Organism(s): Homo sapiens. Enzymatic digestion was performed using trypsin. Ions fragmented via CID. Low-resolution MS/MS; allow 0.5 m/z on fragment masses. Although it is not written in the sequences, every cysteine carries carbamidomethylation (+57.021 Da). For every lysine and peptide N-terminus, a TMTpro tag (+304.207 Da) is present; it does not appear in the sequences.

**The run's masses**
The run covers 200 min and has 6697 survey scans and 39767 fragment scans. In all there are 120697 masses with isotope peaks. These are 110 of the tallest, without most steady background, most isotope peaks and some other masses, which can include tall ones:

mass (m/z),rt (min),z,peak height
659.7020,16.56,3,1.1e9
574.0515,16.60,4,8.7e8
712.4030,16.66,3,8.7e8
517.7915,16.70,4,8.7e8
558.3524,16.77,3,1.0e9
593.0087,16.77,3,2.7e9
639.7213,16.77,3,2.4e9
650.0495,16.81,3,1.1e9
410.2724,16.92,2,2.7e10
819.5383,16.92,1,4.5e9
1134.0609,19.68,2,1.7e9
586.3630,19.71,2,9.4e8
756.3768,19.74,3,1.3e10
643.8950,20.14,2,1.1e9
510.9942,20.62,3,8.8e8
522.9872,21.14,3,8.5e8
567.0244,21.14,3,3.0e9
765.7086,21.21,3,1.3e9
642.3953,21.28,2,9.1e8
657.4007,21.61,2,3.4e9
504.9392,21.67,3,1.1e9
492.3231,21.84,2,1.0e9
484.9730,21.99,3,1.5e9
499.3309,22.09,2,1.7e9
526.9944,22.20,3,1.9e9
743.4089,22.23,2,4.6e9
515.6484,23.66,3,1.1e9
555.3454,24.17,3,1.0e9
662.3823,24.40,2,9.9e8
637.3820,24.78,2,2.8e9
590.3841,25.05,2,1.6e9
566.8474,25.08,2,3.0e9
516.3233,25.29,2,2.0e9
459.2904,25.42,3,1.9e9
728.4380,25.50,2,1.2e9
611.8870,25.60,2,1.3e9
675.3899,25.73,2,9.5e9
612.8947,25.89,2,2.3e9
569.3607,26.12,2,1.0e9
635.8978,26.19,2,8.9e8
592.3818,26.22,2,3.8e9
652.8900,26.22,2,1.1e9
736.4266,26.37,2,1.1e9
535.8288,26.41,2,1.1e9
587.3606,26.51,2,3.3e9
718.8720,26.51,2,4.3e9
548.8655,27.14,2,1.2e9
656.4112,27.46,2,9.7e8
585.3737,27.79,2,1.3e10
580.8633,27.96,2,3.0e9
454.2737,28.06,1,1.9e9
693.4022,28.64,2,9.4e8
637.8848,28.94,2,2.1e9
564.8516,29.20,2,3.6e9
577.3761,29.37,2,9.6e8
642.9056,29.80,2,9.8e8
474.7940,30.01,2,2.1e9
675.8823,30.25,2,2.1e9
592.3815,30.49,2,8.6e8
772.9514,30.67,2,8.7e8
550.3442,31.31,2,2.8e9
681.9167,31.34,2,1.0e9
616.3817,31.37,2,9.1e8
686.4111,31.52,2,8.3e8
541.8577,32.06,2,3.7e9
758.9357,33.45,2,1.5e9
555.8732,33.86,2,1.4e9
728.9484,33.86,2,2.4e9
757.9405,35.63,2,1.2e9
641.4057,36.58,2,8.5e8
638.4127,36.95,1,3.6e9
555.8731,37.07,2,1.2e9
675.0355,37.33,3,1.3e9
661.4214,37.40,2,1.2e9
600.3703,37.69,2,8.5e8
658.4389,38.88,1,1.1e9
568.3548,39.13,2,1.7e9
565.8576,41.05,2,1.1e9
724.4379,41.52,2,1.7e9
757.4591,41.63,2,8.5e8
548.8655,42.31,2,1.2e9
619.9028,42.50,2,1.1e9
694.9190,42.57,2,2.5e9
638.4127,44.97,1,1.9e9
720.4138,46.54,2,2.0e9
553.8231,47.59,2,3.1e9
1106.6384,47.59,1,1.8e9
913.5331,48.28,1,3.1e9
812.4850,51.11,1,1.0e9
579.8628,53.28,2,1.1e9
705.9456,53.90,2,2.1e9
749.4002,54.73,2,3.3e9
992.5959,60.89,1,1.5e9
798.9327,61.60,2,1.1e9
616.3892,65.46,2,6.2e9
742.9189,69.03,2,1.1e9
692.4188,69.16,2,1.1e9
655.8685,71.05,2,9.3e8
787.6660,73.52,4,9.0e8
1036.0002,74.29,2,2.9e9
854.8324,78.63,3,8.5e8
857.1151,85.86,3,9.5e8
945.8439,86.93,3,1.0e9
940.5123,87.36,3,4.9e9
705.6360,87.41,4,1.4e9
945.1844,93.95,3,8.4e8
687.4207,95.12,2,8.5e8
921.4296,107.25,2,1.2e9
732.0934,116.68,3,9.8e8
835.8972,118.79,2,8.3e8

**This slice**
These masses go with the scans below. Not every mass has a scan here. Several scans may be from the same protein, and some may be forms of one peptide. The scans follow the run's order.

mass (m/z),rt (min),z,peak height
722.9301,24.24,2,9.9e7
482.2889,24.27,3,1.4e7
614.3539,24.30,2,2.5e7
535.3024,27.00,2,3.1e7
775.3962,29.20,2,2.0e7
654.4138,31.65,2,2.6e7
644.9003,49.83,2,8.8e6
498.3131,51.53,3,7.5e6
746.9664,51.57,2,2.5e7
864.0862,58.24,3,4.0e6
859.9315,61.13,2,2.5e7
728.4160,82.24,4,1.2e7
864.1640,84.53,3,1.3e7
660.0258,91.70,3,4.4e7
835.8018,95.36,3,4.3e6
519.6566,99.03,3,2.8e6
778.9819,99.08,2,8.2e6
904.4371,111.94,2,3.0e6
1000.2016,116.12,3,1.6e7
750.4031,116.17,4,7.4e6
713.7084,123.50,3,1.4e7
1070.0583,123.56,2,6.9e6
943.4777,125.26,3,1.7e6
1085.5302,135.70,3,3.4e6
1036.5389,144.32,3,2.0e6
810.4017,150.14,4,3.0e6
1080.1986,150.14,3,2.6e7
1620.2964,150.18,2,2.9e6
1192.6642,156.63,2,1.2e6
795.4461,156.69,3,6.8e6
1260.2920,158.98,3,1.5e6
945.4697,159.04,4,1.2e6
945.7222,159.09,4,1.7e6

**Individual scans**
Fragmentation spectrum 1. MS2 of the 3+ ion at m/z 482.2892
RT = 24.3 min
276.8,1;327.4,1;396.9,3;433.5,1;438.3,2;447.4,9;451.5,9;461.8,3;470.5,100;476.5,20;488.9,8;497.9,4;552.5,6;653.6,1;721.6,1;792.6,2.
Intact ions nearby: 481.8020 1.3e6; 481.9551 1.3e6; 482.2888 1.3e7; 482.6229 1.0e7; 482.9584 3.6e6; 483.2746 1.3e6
Putative peptide: TLSDATTK [secure, 99%]
Peak annotations:
prec-H2O^3: 476.5
y1: 451.5
b6^2: 447.4
b7-H2O^2: 488.9
y2: 552.5
b7^2: 497.9
b5^2: 396.9
b6-H2O^2: 438.3
b5: 792.6
b4: 721.6
y3: 653.6
y1-H2O: 433.5

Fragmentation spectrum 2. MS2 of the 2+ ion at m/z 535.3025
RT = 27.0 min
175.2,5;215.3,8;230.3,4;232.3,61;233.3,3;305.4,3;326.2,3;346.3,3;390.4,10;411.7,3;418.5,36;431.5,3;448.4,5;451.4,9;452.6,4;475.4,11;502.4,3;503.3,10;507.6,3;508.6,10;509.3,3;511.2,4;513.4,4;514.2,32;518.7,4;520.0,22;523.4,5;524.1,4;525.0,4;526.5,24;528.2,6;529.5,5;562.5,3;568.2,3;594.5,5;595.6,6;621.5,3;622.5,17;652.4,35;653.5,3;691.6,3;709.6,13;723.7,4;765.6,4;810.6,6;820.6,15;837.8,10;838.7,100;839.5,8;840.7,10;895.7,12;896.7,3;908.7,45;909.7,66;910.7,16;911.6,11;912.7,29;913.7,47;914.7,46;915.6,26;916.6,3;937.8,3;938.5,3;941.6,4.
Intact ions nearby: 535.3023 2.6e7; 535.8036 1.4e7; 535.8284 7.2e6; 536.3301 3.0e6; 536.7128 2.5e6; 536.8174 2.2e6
Putative peptide: IGFSEGR [secure, 99%]
Peak annotations:
b5: 838.7
y2: 232.3
b1: 418.5
y6: 652.4
prec-H2O^2: 526.5
b3: 622.5
b5-H2O: 820.6
b4: 709.6
b6: 895.7
b2: 475.4
a1: 390.4
y2-NH3: 215.3
b5 13C: 839.5
a5: 810.6
y4: 448.4
y1: 175.2
a3: 594.5
b6 13C: 896.7
y6 13C: 653.5
b4-H2O: 691.6

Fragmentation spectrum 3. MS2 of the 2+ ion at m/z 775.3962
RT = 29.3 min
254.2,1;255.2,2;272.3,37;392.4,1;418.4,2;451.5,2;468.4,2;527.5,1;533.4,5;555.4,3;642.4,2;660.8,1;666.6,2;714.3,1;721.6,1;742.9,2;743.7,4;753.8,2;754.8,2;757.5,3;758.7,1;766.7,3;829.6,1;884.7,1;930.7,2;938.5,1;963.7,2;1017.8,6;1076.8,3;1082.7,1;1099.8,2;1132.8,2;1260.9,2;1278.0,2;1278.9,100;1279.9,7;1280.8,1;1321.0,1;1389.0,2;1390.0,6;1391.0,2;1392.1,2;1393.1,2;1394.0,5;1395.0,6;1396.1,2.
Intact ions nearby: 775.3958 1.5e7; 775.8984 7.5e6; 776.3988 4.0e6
Putative peptide: YSGSTYLSDPR [secure, 98%]
Peak annotations:
b9: 1278.9
y2: 272.3
b9 13C: 1279.9
b7: 1076.8
prec-H2O^2: 766.7
b2: 555.4
b9-H2O: 1260.9

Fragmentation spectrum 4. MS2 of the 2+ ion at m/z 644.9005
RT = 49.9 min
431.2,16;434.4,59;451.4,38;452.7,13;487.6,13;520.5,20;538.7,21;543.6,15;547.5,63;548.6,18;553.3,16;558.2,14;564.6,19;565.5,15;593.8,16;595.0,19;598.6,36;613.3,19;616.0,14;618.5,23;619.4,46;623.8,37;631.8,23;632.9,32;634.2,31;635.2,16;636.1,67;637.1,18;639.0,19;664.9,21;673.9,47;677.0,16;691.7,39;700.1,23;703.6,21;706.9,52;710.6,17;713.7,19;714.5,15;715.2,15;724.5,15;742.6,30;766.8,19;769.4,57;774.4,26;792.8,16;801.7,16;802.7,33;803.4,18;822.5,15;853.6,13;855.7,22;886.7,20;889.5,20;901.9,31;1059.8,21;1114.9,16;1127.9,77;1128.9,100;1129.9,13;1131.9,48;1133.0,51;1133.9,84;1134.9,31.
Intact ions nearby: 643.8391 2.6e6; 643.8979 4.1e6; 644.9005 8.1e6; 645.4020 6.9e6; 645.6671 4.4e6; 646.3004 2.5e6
Putative peptide: EIVGVVNVR [secure, 98%]
Peak annotations:
prec-H2O^2: 636.1
b2: 547.5
b1: 434.4
b5: 802.7
b6: 901.9
y7: 742.6
a3: 618.5
y8: 855.7
b4: 703.6
b2 13C: 548.6
b8: 1114.9

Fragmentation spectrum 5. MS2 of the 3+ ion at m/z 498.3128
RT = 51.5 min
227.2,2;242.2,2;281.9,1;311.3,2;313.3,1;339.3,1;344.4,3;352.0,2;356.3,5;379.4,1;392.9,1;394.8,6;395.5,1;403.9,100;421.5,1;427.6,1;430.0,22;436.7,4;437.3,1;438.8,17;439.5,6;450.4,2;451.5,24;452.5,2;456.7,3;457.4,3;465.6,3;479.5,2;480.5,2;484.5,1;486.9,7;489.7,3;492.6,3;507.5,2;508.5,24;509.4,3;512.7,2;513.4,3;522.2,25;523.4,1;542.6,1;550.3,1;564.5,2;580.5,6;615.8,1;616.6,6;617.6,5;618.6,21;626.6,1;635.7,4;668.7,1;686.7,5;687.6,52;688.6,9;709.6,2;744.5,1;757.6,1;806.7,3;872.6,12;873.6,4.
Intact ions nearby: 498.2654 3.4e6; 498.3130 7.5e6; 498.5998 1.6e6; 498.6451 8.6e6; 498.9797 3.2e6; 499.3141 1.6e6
Putative peptide: VVLAPEEK [secure, 99%]
Peak annotations:
y4^2: 403.9
b4: 687.6
b7^2: 522.2
y1: 451.5
b4 13C: 688.6
b3: 616.6
y5^2: 439.5
y2: 580.5
y4: 806.7
b4^2: 344.4
b6^2: 457.4
y1 13C: 452.5

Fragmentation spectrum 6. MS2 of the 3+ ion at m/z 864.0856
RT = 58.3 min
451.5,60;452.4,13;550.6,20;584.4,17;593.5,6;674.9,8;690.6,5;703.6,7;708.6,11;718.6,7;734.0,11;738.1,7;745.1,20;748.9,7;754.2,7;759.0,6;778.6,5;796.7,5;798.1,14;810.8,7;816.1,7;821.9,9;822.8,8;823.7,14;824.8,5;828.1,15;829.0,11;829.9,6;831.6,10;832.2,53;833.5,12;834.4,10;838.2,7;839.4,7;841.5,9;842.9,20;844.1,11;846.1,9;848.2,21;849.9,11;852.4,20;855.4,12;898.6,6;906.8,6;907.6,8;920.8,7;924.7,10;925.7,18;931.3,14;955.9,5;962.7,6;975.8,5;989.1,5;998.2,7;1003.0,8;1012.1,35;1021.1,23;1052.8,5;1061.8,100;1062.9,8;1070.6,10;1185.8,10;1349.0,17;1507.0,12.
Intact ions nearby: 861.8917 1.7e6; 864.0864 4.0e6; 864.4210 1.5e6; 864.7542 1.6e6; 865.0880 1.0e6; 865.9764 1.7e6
Putative peptide: FANSCDSVYSACTDGTVK [secure, 99%]
Peak annotations:
b17-H2O^2: 1061.8
y1: 451.5
b16-H2O^2: 1012.1
b16^2: 1021.1
b11-H2O^2: 745.1
y2: 550.6
y5: 823.7
b11: 1507.0
y4: 708.6
b8: 1185.8
y6: 924.7
b9^2: 674.9
y6-NH3: 907.6
b10^2: 718.6
y10^2: 703.6
b11^2: 754.2
y12^2: 796.7
y4-H2O: 690.6
y5 13C: 824.8

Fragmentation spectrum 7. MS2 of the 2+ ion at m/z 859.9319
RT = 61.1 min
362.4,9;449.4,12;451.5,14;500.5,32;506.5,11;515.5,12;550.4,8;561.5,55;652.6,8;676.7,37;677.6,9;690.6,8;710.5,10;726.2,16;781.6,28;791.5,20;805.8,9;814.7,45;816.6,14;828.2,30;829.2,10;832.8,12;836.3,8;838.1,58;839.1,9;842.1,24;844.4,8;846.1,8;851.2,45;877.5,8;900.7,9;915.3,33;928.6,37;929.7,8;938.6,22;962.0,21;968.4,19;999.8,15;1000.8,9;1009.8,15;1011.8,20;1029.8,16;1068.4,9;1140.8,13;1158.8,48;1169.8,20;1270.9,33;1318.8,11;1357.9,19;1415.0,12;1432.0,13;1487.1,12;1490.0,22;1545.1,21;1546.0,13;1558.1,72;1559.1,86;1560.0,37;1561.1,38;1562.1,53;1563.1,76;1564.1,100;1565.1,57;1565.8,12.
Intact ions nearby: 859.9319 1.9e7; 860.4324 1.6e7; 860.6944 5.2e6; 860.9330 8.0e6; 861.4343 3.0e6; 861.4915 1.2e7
Putative peptide: GSTCAFTECILR [secure, 99%]
Peak annotations:
y4: 561.5
b8: 1158.8
prec-H2O^2: 851.2
b6: 928.6
y10: 1270.9
b5: 781.6
y7: 938.6
y9: 1169.8
y6: 791.5
y11: 1357.9
b7: 1029.8
b8-H2O: 1140.8
b2: 449.4
b9: 1318.8
b4: 710.5
b1: 362.4
b3: 550.4
y5: 690.6
b6 13C: 929.7

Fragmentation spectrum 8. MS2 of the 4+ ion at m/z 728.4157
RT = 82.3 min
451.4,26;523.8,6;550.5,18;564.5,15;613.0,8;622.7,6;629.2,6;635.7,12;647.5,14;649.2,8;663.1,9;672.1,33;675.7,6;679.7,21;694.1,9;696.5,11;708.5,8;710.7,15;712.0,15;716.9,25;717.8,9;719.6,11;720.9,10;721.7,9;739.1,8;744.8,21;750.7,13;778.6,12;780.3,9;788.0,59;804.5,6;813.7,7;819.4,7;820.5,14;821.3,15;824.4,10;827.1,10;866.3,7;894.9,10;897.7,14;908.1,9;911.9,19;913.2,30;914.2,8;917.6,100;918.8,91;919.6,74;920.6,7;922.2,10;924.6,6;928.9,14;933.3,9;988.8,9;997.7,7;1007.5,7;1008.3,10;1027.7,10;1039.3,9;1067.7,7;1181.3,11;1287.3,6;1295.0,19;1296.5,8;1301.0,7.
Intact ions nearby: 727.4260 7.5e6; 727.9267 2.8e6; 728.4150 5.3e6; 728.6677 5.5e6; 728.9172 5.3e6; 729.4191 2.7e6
Putative peptide: LRETLEEYNKEFAEVK [secure, 98%]
Peak annotations:
b5: 917.6
b14^3: 788.0
b11^3: 672.1
y1: 451.4
y3: 679.7
y2: 550.5
y5: 897.7
b14^2: 1181.3
y10^2: 933.3
y11-H2O^2: 988.8
y11^2: 997.7
b4: 804.5
a3: 675.7

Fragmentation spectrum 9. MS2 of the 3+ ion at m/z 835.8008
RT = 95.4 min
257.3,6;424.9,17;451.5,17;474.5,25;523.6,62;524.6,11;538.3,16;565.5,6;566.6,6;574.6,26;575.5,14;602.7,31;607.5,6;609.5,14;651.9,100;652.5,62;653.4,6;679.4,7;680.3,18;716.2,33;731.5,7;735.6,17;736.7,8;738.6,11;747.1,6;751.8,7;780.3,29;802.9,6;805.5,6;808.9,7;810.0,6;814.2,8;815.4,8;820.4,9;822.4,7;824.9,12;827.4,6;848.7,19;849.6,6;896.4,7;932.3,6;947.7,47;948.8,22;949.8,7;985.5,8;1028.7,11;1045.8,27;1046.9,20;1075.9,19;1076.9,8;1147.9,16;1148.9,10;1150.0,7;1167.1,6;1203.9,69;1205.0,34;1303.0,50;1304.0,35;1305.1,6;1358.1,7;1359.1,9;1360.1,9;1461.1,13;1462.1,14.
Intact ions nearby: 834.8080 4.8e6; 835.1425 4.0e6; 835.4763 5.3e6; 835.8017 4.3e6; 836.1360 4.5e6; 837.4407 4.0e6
Putative peptide: SLTELVQQPCPPIEASK [secure, 99%]
Peak annotations:
y9^2: 651.9
b8: 1203.9
y7^2: 523.6
y9: 1303.0
b6: 947.7
y9 13C: 1304.0
b8 13C: 1205.0
y10^2: 716.2
b8^2: 602.7
y11^2: 780.3
y7: 1045.8
b6^2: 474.5
y6: 948.8
y7 13C: 1046.9
b7: 1075.9
b5: 848.7
y1: 451.5
b4: 735.6
y3: 609.5
b10 13C: 1462.1
b10: 1461.1
y4: 738.6
b4 13C: 736.7
b7 13C: 1076.9
y6 13C: 949.8
b5 13C: 849.6

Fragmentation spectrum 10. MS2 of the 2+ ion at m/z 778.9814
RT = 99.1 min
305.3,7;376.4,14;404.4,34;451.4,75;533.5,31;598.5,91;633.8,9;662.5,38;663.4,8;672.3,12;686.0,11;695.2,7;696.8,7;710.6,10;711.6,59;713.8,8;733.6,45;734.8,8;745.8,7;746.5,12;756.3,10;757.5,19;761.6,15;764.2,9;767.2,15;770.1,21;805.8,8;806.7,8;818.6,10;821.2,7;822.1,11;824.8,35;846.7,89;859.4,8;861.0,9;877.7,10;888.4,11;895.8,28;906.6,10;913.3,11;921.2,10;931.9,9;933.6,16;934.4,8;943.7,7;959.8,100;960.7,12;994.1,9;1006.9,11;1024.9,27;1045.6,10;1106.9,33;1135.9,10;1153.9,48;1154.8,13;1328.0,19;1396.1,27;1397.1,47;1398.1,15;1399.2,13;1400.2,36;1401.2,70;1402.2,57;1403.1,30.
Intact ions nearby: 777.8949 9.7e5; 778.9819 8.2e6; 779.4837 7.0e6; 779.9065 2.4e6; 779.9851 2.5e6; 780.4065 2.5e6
Putative peptide: VEEALLFK [secure, 99%]
Peak annotations:
b6: 959.8
y2: 598.5
b5: 846.7
y1: 451.4
y3: 711.6
y7: 1153.9
b4: 733.6
b3: 662.5
y4: 824.8
b1: 404.4
b7: 1106.9
b2: 533.5
y5: 895.8
y6: 1024.9
prec-H2O^2: 770.1
a1: 376.4
y7 13C: 1154.8
b6 13C: 960.7
y7-H2O: 1135.9
y5-H2O: 877.7
y4-H2O: 806.7
b3 13C: 663.4

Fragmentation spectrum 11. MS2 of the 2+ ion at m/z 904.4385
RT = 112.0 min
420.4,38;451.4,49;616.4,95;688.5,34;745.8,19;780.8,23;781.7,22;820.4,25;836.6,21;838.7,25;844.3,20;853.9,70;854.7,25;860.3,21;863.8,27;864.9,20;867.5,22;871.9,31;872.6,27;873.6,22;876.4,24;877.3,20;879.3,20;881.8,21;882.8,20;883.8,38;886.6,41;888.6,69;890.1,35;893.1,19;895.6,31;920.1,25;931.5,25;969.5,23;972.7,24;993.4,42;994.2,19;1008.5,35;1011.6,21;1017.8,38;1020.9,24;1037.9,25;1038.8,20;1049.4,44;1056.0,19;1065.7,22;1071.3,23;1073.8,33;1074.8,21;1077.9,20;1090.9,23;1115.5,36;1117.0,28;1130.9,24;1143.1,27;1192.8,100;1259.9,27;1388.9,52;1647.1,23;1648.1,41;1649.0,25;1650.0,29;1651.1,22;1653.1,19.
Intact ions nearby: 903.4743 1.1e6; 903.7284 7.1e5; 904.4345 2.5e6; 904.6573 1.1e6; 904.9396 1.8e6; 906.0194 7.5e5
Putative peptide: DEWTQLDMFYR [secure, 99%]
Peak annotations:
b7: 1192.8
y4: 616.4
y10: 1388.9
b1: 420.4
y8: 1073.8
prec-H2O^2: 895.6
y9: 1259.9
y7: 972.7
y8 13C: 1074.8
b4: 836.6
b6: 1077.9

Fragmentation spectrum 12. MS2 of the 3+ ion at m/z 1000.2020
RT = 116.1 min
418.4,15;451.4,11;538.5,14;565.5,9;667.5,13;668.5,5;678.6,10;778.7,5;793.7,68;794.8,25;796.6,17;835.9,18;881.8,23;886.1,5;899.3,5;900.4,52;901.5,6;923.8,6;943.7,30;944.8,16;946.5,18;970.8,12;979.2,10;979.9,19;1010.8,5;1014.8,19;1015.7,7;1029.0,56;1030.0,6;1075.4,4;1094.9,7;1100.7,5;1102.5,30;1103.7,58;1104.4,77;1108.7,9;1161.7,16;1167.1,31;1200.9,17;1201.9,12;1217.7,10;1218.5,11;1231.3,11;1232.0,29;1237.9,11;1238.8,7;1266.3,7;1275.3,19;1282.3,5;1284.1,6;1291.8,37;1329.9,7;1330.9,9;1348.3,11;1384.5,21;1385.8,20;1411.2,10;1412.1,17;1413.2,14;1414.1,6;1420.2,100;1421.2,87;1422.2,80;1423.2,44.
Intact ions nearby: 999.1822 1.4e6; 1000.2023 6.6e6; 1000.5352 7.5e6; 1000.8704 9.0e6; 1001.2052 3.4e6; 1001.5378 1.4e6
Putative peptide: LFLDGEEEKEWAFEESK [secure, 99%]
Peak annotations:
b4: 793.7
y13^2: 1103.7
b12^2: 1029.0
b10^2: 900.4
b14^2: 1167.1
b13^2: 1102.5
y5: 943.7
b4 13C: 794.8
y9^2: 881.8
y6: 1014.8
y10^2: 946.5
b9^2: 835.9
y4: 796.6
y7: 1200.9
y5 13C: 944.8
b1: 418.4
y2: 538.5
y3: 667.5
y7 13C: 1201.9
y1: 451.4
b15^2: 1231.3
b3: 678.6
y15^2: 1217.7
b7: 1108.7
b2: 565.5
y6 13C: 1015.7
y8: 1329.9
y13-H2O^2: 1094.9
y3 13C: 668.5
y11^2: 1010.8
y16-H2O^2: 1282.3
y4-H2O: 778.7
y12^2: 1075.4

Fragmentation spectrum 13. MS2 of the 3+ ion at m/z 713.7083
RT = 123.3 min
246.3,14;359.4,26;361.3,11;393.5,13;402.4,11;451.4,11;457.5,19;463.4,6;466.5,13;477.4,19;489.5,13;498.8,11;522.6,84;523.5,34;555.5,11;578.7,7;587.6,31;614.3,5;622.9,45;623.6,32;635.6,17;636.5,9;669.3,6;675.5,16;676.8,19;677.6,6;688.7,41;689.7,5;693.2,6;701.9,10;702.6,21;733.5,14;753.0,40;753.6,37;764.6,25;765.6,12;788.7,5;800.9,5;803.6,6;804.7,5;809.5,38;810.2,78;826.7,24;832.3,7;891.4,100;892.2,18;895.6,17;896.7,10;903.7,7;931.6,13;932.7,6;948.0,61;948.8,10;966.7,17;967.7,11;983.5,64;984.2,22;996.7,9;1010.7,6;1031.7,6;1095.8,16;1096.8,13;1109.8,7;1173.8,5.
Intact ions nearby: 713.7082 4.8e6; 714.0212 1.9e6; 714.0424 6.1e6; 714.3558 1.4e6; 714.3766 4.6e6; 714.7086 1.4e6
Putative peptide: GDPQTQLEAMELYLAR [secure, 99%]
Peak annotations:
b13^2: 891.4
y4: 522.6
b14^2: 948.0
b9^2: 622.9
b10^2: 688.7
b11^2: 753.0
b12^2: 809.5
y4 13C: 523.5
b8^2: 587.6
y3: 359.4
y6: 764.6
b4: 702.6
b2: 477.4
y5: 635.6
y7: 895.6
y8: 966.7
y9: 1095.8
y2: 246.3
b6: 931.6
b6^2: 466.5
y9 13C: 1096.8
y6 13C: 765.6
y8 13C: 967.7
b5^2: 402.4
y7 13C: 896.7
y5 13C: 636.5
a6: 903.7
b8-H2O^2: 578.7
y14^2: 832.3
b6 13C: 932.7
b5: 803.6
y11^2: 669.3
b8: 1173.8

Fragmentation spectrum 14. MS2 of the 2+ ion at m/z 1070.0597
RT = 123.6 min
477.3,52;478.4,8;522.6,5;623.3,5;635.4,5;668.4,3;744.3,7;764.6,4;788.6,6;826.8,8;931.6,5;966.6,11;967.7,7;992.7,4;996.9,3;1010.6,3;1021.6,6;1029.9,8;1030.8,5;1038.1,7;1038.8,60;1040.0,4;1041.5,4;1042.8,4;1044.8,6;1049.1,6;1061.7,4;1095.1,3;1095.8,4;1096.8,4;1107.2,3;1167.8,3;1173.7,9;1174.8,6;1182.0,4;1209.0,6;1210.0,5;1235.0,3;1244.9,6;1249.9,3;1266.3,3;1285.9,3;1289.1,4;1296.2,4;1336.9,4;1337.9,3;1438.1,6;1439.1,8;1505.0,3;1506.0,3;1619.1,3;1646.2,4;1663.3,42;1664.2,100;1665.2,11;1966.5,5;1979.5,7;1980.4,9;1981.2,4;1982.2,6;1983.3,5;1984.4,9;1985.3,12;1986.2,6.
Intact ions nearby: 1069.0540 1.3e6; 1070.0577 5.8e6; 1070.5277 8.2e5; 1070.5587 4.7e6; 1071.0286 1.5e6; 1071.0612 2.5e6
Same neutral mass as scan 13, in a different charge state and at about the same time. The peaks in common include that scan's b2, b6, b8, y4, y5, y6, y8 and y9.
Putative peptide: GDPQTQLEAMELYLAR [secure, 99%]
Peak annotations:
b2: 477.3
y14: 1663.3
y8: 966.6
b8: 1173.7
b2 13C: 478.4
y8 13C: 967.7
b8 13C: 1174.8
b9: 1244.9
y10: 1209.0
b7: 1044.8
y12: 1438.1
b6: 931.6
y4: 522.6
y5: 635.4
y10 13C: 1210.0
y14-NH3: 1646.2
y9: 1095.8
y11: 1336.9
y6: 764.6
b11: 1505.0
b11 13C: 1506.0
y11 13C: 1337.9

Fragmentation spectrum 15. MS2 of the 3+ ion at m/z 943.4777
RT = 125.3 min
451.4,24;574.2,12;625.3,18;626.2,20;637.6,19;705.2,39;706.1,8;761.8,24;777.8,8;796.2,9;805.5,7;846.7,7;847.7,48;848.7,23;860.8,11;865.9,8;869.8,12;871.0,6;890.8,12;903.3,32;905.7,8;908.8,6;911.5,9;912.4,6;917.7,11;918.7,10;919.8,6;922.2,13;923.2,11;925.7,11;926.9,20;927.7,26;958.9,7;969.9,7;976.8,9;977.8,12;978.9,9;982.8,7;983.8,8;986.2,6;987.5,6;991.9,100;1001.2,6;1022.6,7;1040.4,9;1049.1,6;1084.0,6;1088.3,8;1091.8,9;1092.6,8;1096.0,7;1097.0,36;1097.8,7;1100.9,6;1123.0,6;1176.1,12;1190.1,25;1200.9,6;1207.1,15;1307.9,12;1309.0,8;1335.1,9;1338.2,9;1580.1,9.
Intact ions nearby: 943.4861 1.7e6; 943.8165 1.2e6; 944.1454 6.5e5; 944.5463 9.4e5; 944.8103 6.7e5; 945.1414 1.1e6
Putative peptide: AFHGWNEFDISEDEPLWK [secure, 99%]
Peak annotations:
b14^2: 991.9
y4: 847.7
b9^2: 705.2
b16^2: 1097.0
b5: 903.3
b10^2: 761.8
y1: 451.4
y4 13C: 848.7
b13^2: 926.9
y2: 637.6
b12^2: 869.8
b7^2: 574.2
y8: 1307.9
b12-H2O^2: 860.8
y6: 1091.8
y5: 976.8
b11-H2O^2: 796.2
b15^2: 1040.4
y8 13C: 1309.0

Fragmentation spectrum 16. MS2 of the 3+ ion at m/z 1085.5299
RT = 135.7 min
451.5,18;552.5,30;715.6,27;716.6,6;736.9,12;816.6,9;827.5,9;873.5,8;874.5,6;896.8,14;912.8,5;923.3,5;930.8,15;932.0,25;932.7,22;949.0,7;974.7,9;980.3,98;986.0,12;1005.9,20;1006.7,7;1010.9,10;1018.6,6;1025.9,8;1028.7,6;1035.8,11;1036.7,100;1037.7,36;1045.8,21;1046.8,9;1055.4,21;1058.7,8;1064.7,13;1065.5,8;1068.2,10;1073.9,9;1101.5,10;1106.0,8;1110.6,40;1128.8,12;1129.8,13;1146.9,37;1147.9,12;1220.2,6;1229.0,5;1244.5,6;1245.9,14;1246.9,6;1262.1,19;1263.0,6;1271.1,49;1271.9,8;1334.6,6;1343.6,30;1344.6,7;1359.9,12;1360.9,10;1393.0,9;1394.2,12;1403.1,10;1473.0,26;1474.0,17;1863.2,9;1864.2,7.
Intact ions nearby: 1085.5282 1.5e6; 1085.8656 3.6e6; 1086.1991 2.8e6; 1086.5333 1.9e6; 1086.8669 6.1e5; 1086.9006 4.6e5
Putative peptide: YEEM(ox)YPPEIGDFAFVTDNTYTK [secure, 99%]
Peak annotations:
b5: 1036.7
y7: 1146.9
b5 13C: 1037.7
y2: 552.5
y3: 715.6
b9: 1473.0
b13^2: 932.0
b15^2: 1055.4
y6: 1045.8
b14^2: 1005.9
y1: 451.5
b9 13C: 1474.0
y5: 930.8
y8: 1245.9
b12^2: 896.8
y7-NH3: 1129.8
b8: 1359.9
y7 13C: 1147.9
y7-H2O: 1128.8
b8 13C: 1360.9
y4: 816.6
y6 13C: 1046.8
y9: 1393.0
b16^2: 1106.0
b4: 873.5
y14^2: 949.0
y6-NH3: 1028.7
b5-H2O: 1018.6
y3 13C: 716.6
y8 13C: 1246.9
b18^2: 1220.2
y8-NH3: 1229.0
b13-H2O^2: 923.3
y5-H2O: 912.8

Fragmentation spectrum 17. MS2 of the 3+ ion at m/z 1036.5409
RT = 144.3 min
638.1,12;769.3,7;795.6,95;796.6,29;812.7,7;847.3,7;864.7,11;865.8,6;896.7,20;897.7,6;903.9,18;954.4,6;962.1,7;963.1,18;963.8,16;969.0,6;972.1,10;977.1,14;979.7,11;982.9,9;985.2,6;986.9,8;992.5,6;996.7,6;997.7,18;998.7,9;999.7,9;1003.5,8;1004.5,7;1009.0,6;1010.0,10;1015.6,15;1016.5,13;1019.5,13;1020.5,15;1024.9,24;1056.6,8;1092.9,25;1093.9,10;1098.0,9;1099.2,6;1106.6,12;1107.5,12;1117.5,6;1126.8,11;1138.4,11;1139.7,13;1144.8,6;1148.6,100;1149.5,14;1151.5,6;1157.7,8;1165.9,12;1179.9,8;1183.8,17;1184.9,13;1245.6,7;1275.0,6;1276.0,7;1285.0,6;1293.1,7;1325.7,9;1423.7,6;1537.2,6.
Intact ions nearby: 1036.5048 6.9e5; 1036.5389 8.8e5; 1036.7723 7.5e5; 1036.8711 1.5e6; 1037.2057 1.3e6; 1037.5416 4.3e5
Putative peptide: LFEAVDLSIDESSLTGETTPCSK [secure, 99%]
Peak annotations:
b19-H2O^2: 1148.6
y4: 795.6
y4 13C: 796.6
b7: 1092.9
y5: 896.7
y6: 997.7
b14-H2O^2: 903.9
b15^2: 963.1
y8: 1183.8
y8 13C: 1184.9
y7: 1126.8
b6: 979.7
b5: 864.7
b7 13C: 1093.9
b16-H2O^2: 982.9
y16-H2O^2: 999.7
y6 13C: 998.7
b8: 1179.9
b13-H2O^2: 847.3
b12^2: 812.7
b11^2: 769.3
y9: 1285.0
b5 13C: 865.8
y5 13C: 897.7

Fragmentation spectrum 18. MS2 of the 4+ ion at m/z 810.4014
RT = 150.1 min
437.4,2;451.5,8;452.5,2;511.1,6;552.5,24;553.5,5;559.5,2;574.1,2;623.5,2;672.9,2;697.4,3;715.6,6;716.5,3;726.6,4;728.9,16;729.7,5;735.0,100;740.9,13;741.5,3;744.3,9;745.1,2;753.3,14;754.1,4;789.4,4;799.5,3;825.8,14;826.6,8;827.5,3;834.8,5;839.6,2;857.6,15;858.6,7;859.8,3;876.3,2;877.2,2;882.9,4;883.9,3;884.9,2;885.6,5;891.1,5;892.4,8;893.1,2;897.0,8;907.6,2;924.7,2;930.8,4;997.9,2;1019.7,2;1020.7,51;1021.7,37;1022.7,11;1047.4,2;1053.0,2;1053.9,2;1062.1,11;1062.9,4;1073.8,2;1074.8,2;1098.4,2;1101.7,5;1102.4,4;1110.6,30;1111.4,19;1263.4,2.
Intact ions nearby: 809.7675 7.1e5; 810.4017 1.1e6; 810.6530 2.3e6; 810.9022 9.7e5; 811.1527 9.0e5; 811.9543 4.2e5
Compared with scan 16, the neutral mass is about 15.99 Da lighter. The peaks in common include scan 16's y1, y2, y3 and y5. Moved by the same mass: scan 16's b4 to 857.6, b5 to 1020.7.
Putative peptide: YEEMYPPEIGDFAFVTDNTYTK [probable, 90%]
Peak annotations:
b5: 1020.7
b5 13C: 1021.7
y2: 552.5
b9^2: 728.9
b4: 857.6
y1: 451.5
b4 13C: 858.6
y3: 715.6
y2 13C: 553.5
y5: 930.8
b3: 726.6
y3 13C: 716.5
y1 13C: 452.5

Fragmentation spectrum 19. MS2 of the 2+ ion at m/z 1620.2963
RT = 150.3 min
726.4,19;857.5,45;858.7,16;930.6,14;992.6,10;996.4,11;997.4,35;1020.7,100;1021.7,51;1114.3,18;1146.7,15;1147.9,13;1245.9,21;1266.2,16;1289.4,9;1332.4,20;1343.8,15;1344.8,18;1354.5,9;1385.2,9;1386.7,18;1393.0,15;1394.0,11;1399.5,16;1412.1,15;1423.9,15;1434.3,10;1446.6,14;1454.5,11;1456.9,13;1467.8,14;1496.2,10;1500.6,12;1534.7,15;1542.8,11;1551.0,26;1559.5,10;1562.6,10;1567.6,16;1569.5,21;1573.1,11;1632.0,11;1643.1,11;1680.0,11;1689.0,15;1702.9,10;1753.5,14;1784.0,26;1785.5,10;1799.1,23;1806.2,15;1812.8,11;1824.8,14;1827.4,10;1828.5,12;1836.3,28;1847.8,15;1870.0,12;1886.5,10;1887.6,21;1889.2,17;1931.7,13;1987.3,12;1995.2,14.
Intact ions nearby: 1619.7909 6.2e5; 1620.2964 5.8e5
Putative peptide: YEEMYPPEIGDFAFVTDNTYTK as its M+1 isotope [probable, 90%]
Peak annotations:
b5: 1020.7
b5 13C: 1021.7
b4: 857.5
y8: 1245.9
b3: 726.4
y7: 1146.7
y9: 1393.0
b8: 1343.8
y5: 930.6
b9: 1456.9
y9 13C: 1394.0
a5: 992.6

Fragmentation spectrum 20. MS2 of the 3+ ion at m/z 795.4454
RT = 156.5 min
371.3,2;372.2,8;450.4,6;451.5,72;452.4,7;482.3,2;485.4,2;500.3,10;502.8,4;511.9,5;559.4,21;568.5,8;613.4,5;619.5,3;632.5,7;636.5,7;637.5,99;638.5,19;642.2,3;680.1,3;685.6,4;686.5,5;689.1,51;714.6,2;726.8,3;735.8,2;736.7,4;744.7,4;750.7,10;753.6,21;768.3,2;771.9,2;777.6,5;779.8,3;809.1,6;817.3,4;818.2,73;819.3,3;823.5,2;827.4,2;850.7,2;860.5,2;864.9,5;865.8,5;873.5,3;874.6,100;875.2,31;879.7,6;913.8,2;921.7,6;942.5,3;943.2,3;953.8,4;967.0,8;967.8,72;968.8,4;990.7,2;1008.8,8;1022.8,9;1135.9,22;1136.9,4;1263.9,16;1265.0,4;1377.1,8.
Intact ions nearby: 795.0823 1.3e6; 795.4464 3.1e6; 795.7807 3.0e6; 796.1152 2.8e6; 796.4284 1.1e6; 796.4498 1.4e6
Putative peptide: TSLEDATLQIEELWK [secure, 99%]
Peak annotations:
b13^2: 874.6
y2: 637.5
b12^2: 818.2
y1: 451.5
b14^2: 967.8
b10^2: 689.1
b8: 1135.9
b8-H2O^2: 559.4
b11^2: 753.6
y2 13C: 638.5
b9: 1263.9
y3: 750.7
b7: 1022.8
y5: 1008.8
b10: 1377.1
b8^2: 568.5
b9^2: 632.5
y1 13C: 452.4
b12-H2O^2: 809.1
y4: 879.7
b6: 921.7
b8 13C: 1136.9
b9 13C: 1265.0
b5: 850.7
y10^2: 768.3

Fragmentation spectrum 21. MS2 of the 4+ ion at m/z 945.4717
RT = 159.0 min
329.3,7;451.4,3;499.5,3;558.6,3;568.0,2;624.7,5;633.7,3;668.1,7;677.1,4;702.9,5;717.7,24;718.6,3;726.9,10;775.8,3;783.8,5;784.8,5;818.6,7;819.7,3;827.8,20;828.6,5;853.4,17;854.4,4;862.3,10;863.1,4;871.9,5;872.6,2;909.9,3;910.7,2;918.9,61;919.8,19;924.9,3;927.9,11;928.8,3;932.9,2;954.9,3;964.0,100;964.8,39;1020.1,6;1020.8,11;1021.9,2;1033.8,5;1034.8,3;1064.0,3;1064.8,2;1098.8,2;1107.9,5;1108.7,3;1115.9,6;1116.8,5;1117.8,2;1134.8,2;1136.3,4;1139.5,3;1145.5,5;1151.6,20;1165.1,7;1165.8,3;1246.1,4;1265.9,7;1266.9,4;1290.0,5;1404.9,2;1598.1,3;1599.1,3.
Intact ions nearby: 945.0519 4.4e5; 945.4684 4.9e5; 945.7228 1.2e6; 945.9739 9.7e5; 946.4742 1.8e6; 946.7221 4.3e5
Putative peptide: WLNDAETMSVDSSLPSPNQLSSPSLGFDGLPGR [probable, 90%]
Peak annotations:
y19^2: 964.0
b10-H2O^2: 717.7
b12^2: 827.8
b14^2: 927.9
b10^2: 726.9
y8: 818.6
b8: 1265.9
y23^2: 1165.1
y3: 329.3
y11: 1115.9
y17^2: 871.9
b6: 1033.8
y13: 1290.0
b8 13C: 1266.9
y21^2: 1064.0
b6 13C: 1034.8
y11^2: 558.6
y8 13C: 819.7
y5: 499.5
b7: 1134.8

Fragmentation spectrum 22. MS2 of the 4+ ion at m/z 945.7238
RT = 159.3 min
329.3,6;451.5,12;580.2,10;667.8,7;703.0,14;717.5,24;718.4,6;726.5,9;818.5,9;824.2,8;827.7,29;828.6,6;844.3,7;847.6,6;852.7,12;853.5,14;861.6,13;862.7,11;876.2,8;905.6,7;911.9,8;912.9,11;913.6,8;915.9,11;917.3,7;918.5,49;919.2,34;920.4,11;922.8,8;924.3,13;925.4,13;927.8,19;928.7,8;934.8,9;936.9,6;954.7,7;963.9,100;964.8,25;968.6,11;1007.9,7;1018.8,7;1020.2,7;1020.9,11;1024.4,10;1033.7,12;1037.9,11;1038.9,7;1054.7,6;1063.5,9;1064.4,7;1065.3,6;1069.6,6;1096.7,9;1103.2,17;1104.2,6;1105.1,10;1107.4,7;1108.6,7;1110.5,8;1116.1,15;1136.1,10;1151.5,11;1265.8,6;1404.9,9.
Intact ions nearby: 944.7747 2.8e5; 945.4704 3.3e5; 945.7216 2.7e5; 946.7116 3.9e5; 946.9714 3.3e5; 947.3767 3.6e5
Putative peptide: WLNDAETMSVDSSLPSPNQLSSPSLGFDGLPGR as its M+1 isotope [probable, 85%]; none of these [outside chance, 15%]
Peak annotations:
y19^2: 963.9
b18-H2O^2: 1116.1
b6: 1033.7
b10^2: 726.5
y21^2: 1063.5
y8: 818.5
y3: 329.3
b8: 1265.8
y21-H2O^2: 1054.7

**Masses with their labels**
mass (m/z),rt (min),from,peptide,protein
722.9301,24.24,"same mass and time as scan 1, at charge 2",TLSDATTK,CYRIB
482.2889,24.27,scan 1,TLSDATTK,CYRIB
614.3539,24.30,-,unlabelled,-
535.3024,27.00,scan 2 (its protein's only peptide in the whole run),IGFSEGR,FBXO45 (rests on one peptide)
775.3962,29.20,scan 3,YSGSTYLSDPR,PMS1
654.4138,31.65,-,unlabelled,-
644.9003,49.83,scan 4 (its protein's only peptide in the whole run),EIVGVVNVR,RFT1 (rests on one peptide)
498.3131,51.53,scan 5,VVLAPEEK,CUX1 (or a close relative)
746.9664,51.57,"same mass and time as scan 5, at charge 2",VVLAPEEK,CUX1 (or a close relative)
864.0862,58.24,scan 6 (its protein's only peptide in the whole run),FANSCDSVYSACTDGTVK,WDR89 (rests on one peptide)
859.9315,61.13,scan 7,GSTCAFTECILR,FPGS
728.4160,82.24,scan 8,LRETLEEYNKEFAEVK,CUX1
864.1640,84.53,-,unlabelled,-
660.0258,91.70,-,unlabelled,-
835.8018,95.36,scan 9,SLTELVQQPCPPIEASK,CUX1
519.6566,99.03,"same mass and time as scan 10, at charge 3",VEEALLFK,PMS1
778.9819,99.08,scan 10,VEEALLFK,PMS1
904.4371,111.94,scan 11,DEWTQLDMFYR,AASDHPPT
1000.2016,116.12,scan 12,LFLDGEEEKEWAFEESK,AASDHPPT
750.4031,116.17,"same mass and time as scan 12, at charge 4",LFLDGEEEKEWAFEESK,AASDHPPT
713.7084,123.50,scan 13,GDPQTQLEAMELYLAR,FPGS
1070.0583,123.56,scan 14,GDPQTQLEAMELYLAR,FPGS
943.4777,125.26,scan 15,AFHGWNEFDISEDEPLWK,ATP2C1
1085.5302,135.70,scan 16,YEEM(ox)YPPEIGDFAFVTDNTYTK,CCNB1
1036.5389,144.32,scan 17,LFEAVDLSIDESSLTGETTPCSK,ATP2C1
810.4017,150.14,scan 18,YEEMYPPEIGDFAFVTDNTYTK,CCNB1
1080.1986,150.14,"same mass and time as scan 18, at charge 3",YEEMYPPEIGDFAFVTDNTYTK,CCNB1
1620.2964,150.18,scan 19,YEEMYPPEIGDFAFVTDNTYTK as its M+1 isotope,CCNB1
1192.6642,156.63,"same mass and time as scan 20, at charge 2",TSLEDATLQIEELWK,PMS1
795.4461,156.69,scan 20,TSLEDATLQIEELWK,PMS1
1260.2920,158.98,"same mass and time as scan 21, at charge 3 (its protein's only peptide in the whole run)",WLNDAETMSVDSSLPSPNQLSSPSLGFDGLPGR,POU2F2 (rests on one peptide)
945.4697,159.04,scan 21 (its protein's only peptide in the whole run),WLNDAETMSVDSSLPSPNQLSSPSLGFDGLPGR,POU2F2 (rests on one peptide)
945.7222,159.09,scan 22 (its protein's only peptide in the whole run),WLNDAETMSVDSSLPSPNQLSSPSLGFDGLPGR as its M+1 isotope,POU2F2 (rests on one peptide)

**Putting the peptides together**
- Scans 3, 10 and 20: 3 peptides of PMS1 protein homolog 1 (PMS1, P54277). These scans cover residues 596-610, 752-759 and 802-812 of its 932 residues.
- Scans 5, 8 and 9: 3 peptides of Homeobox protein cut-like 1 (CUX1, P39880). These scans cover residues 118-133, 1069-1085 and 1249-1256 of its 1505 residues. 1 of the peptides could also come from a close relative.
- Scans 7, 13 and 14: 2 peptides of Folylpolyglutamate synthase, mitochondrial (FPGS, Q05932). These scans cover residues 70-85 and 108-119 of its 587 residues.
- Scans 11 and 12: 2 peptides of L-aminoadipate-semialdehyde dehydrogenase-phosphopantetheinyl transferase (AASDHPPT, Q9NRN7). These scans cover residues 165-175 and 218-234 of its 309 residues.
- Scans 15 and 17: 2 peptides of Calcium-transporting ATPase type 2C member 1 (ATP2C1, P98194). These scans cover residues 56-73 and 175-197 of its 919 residues.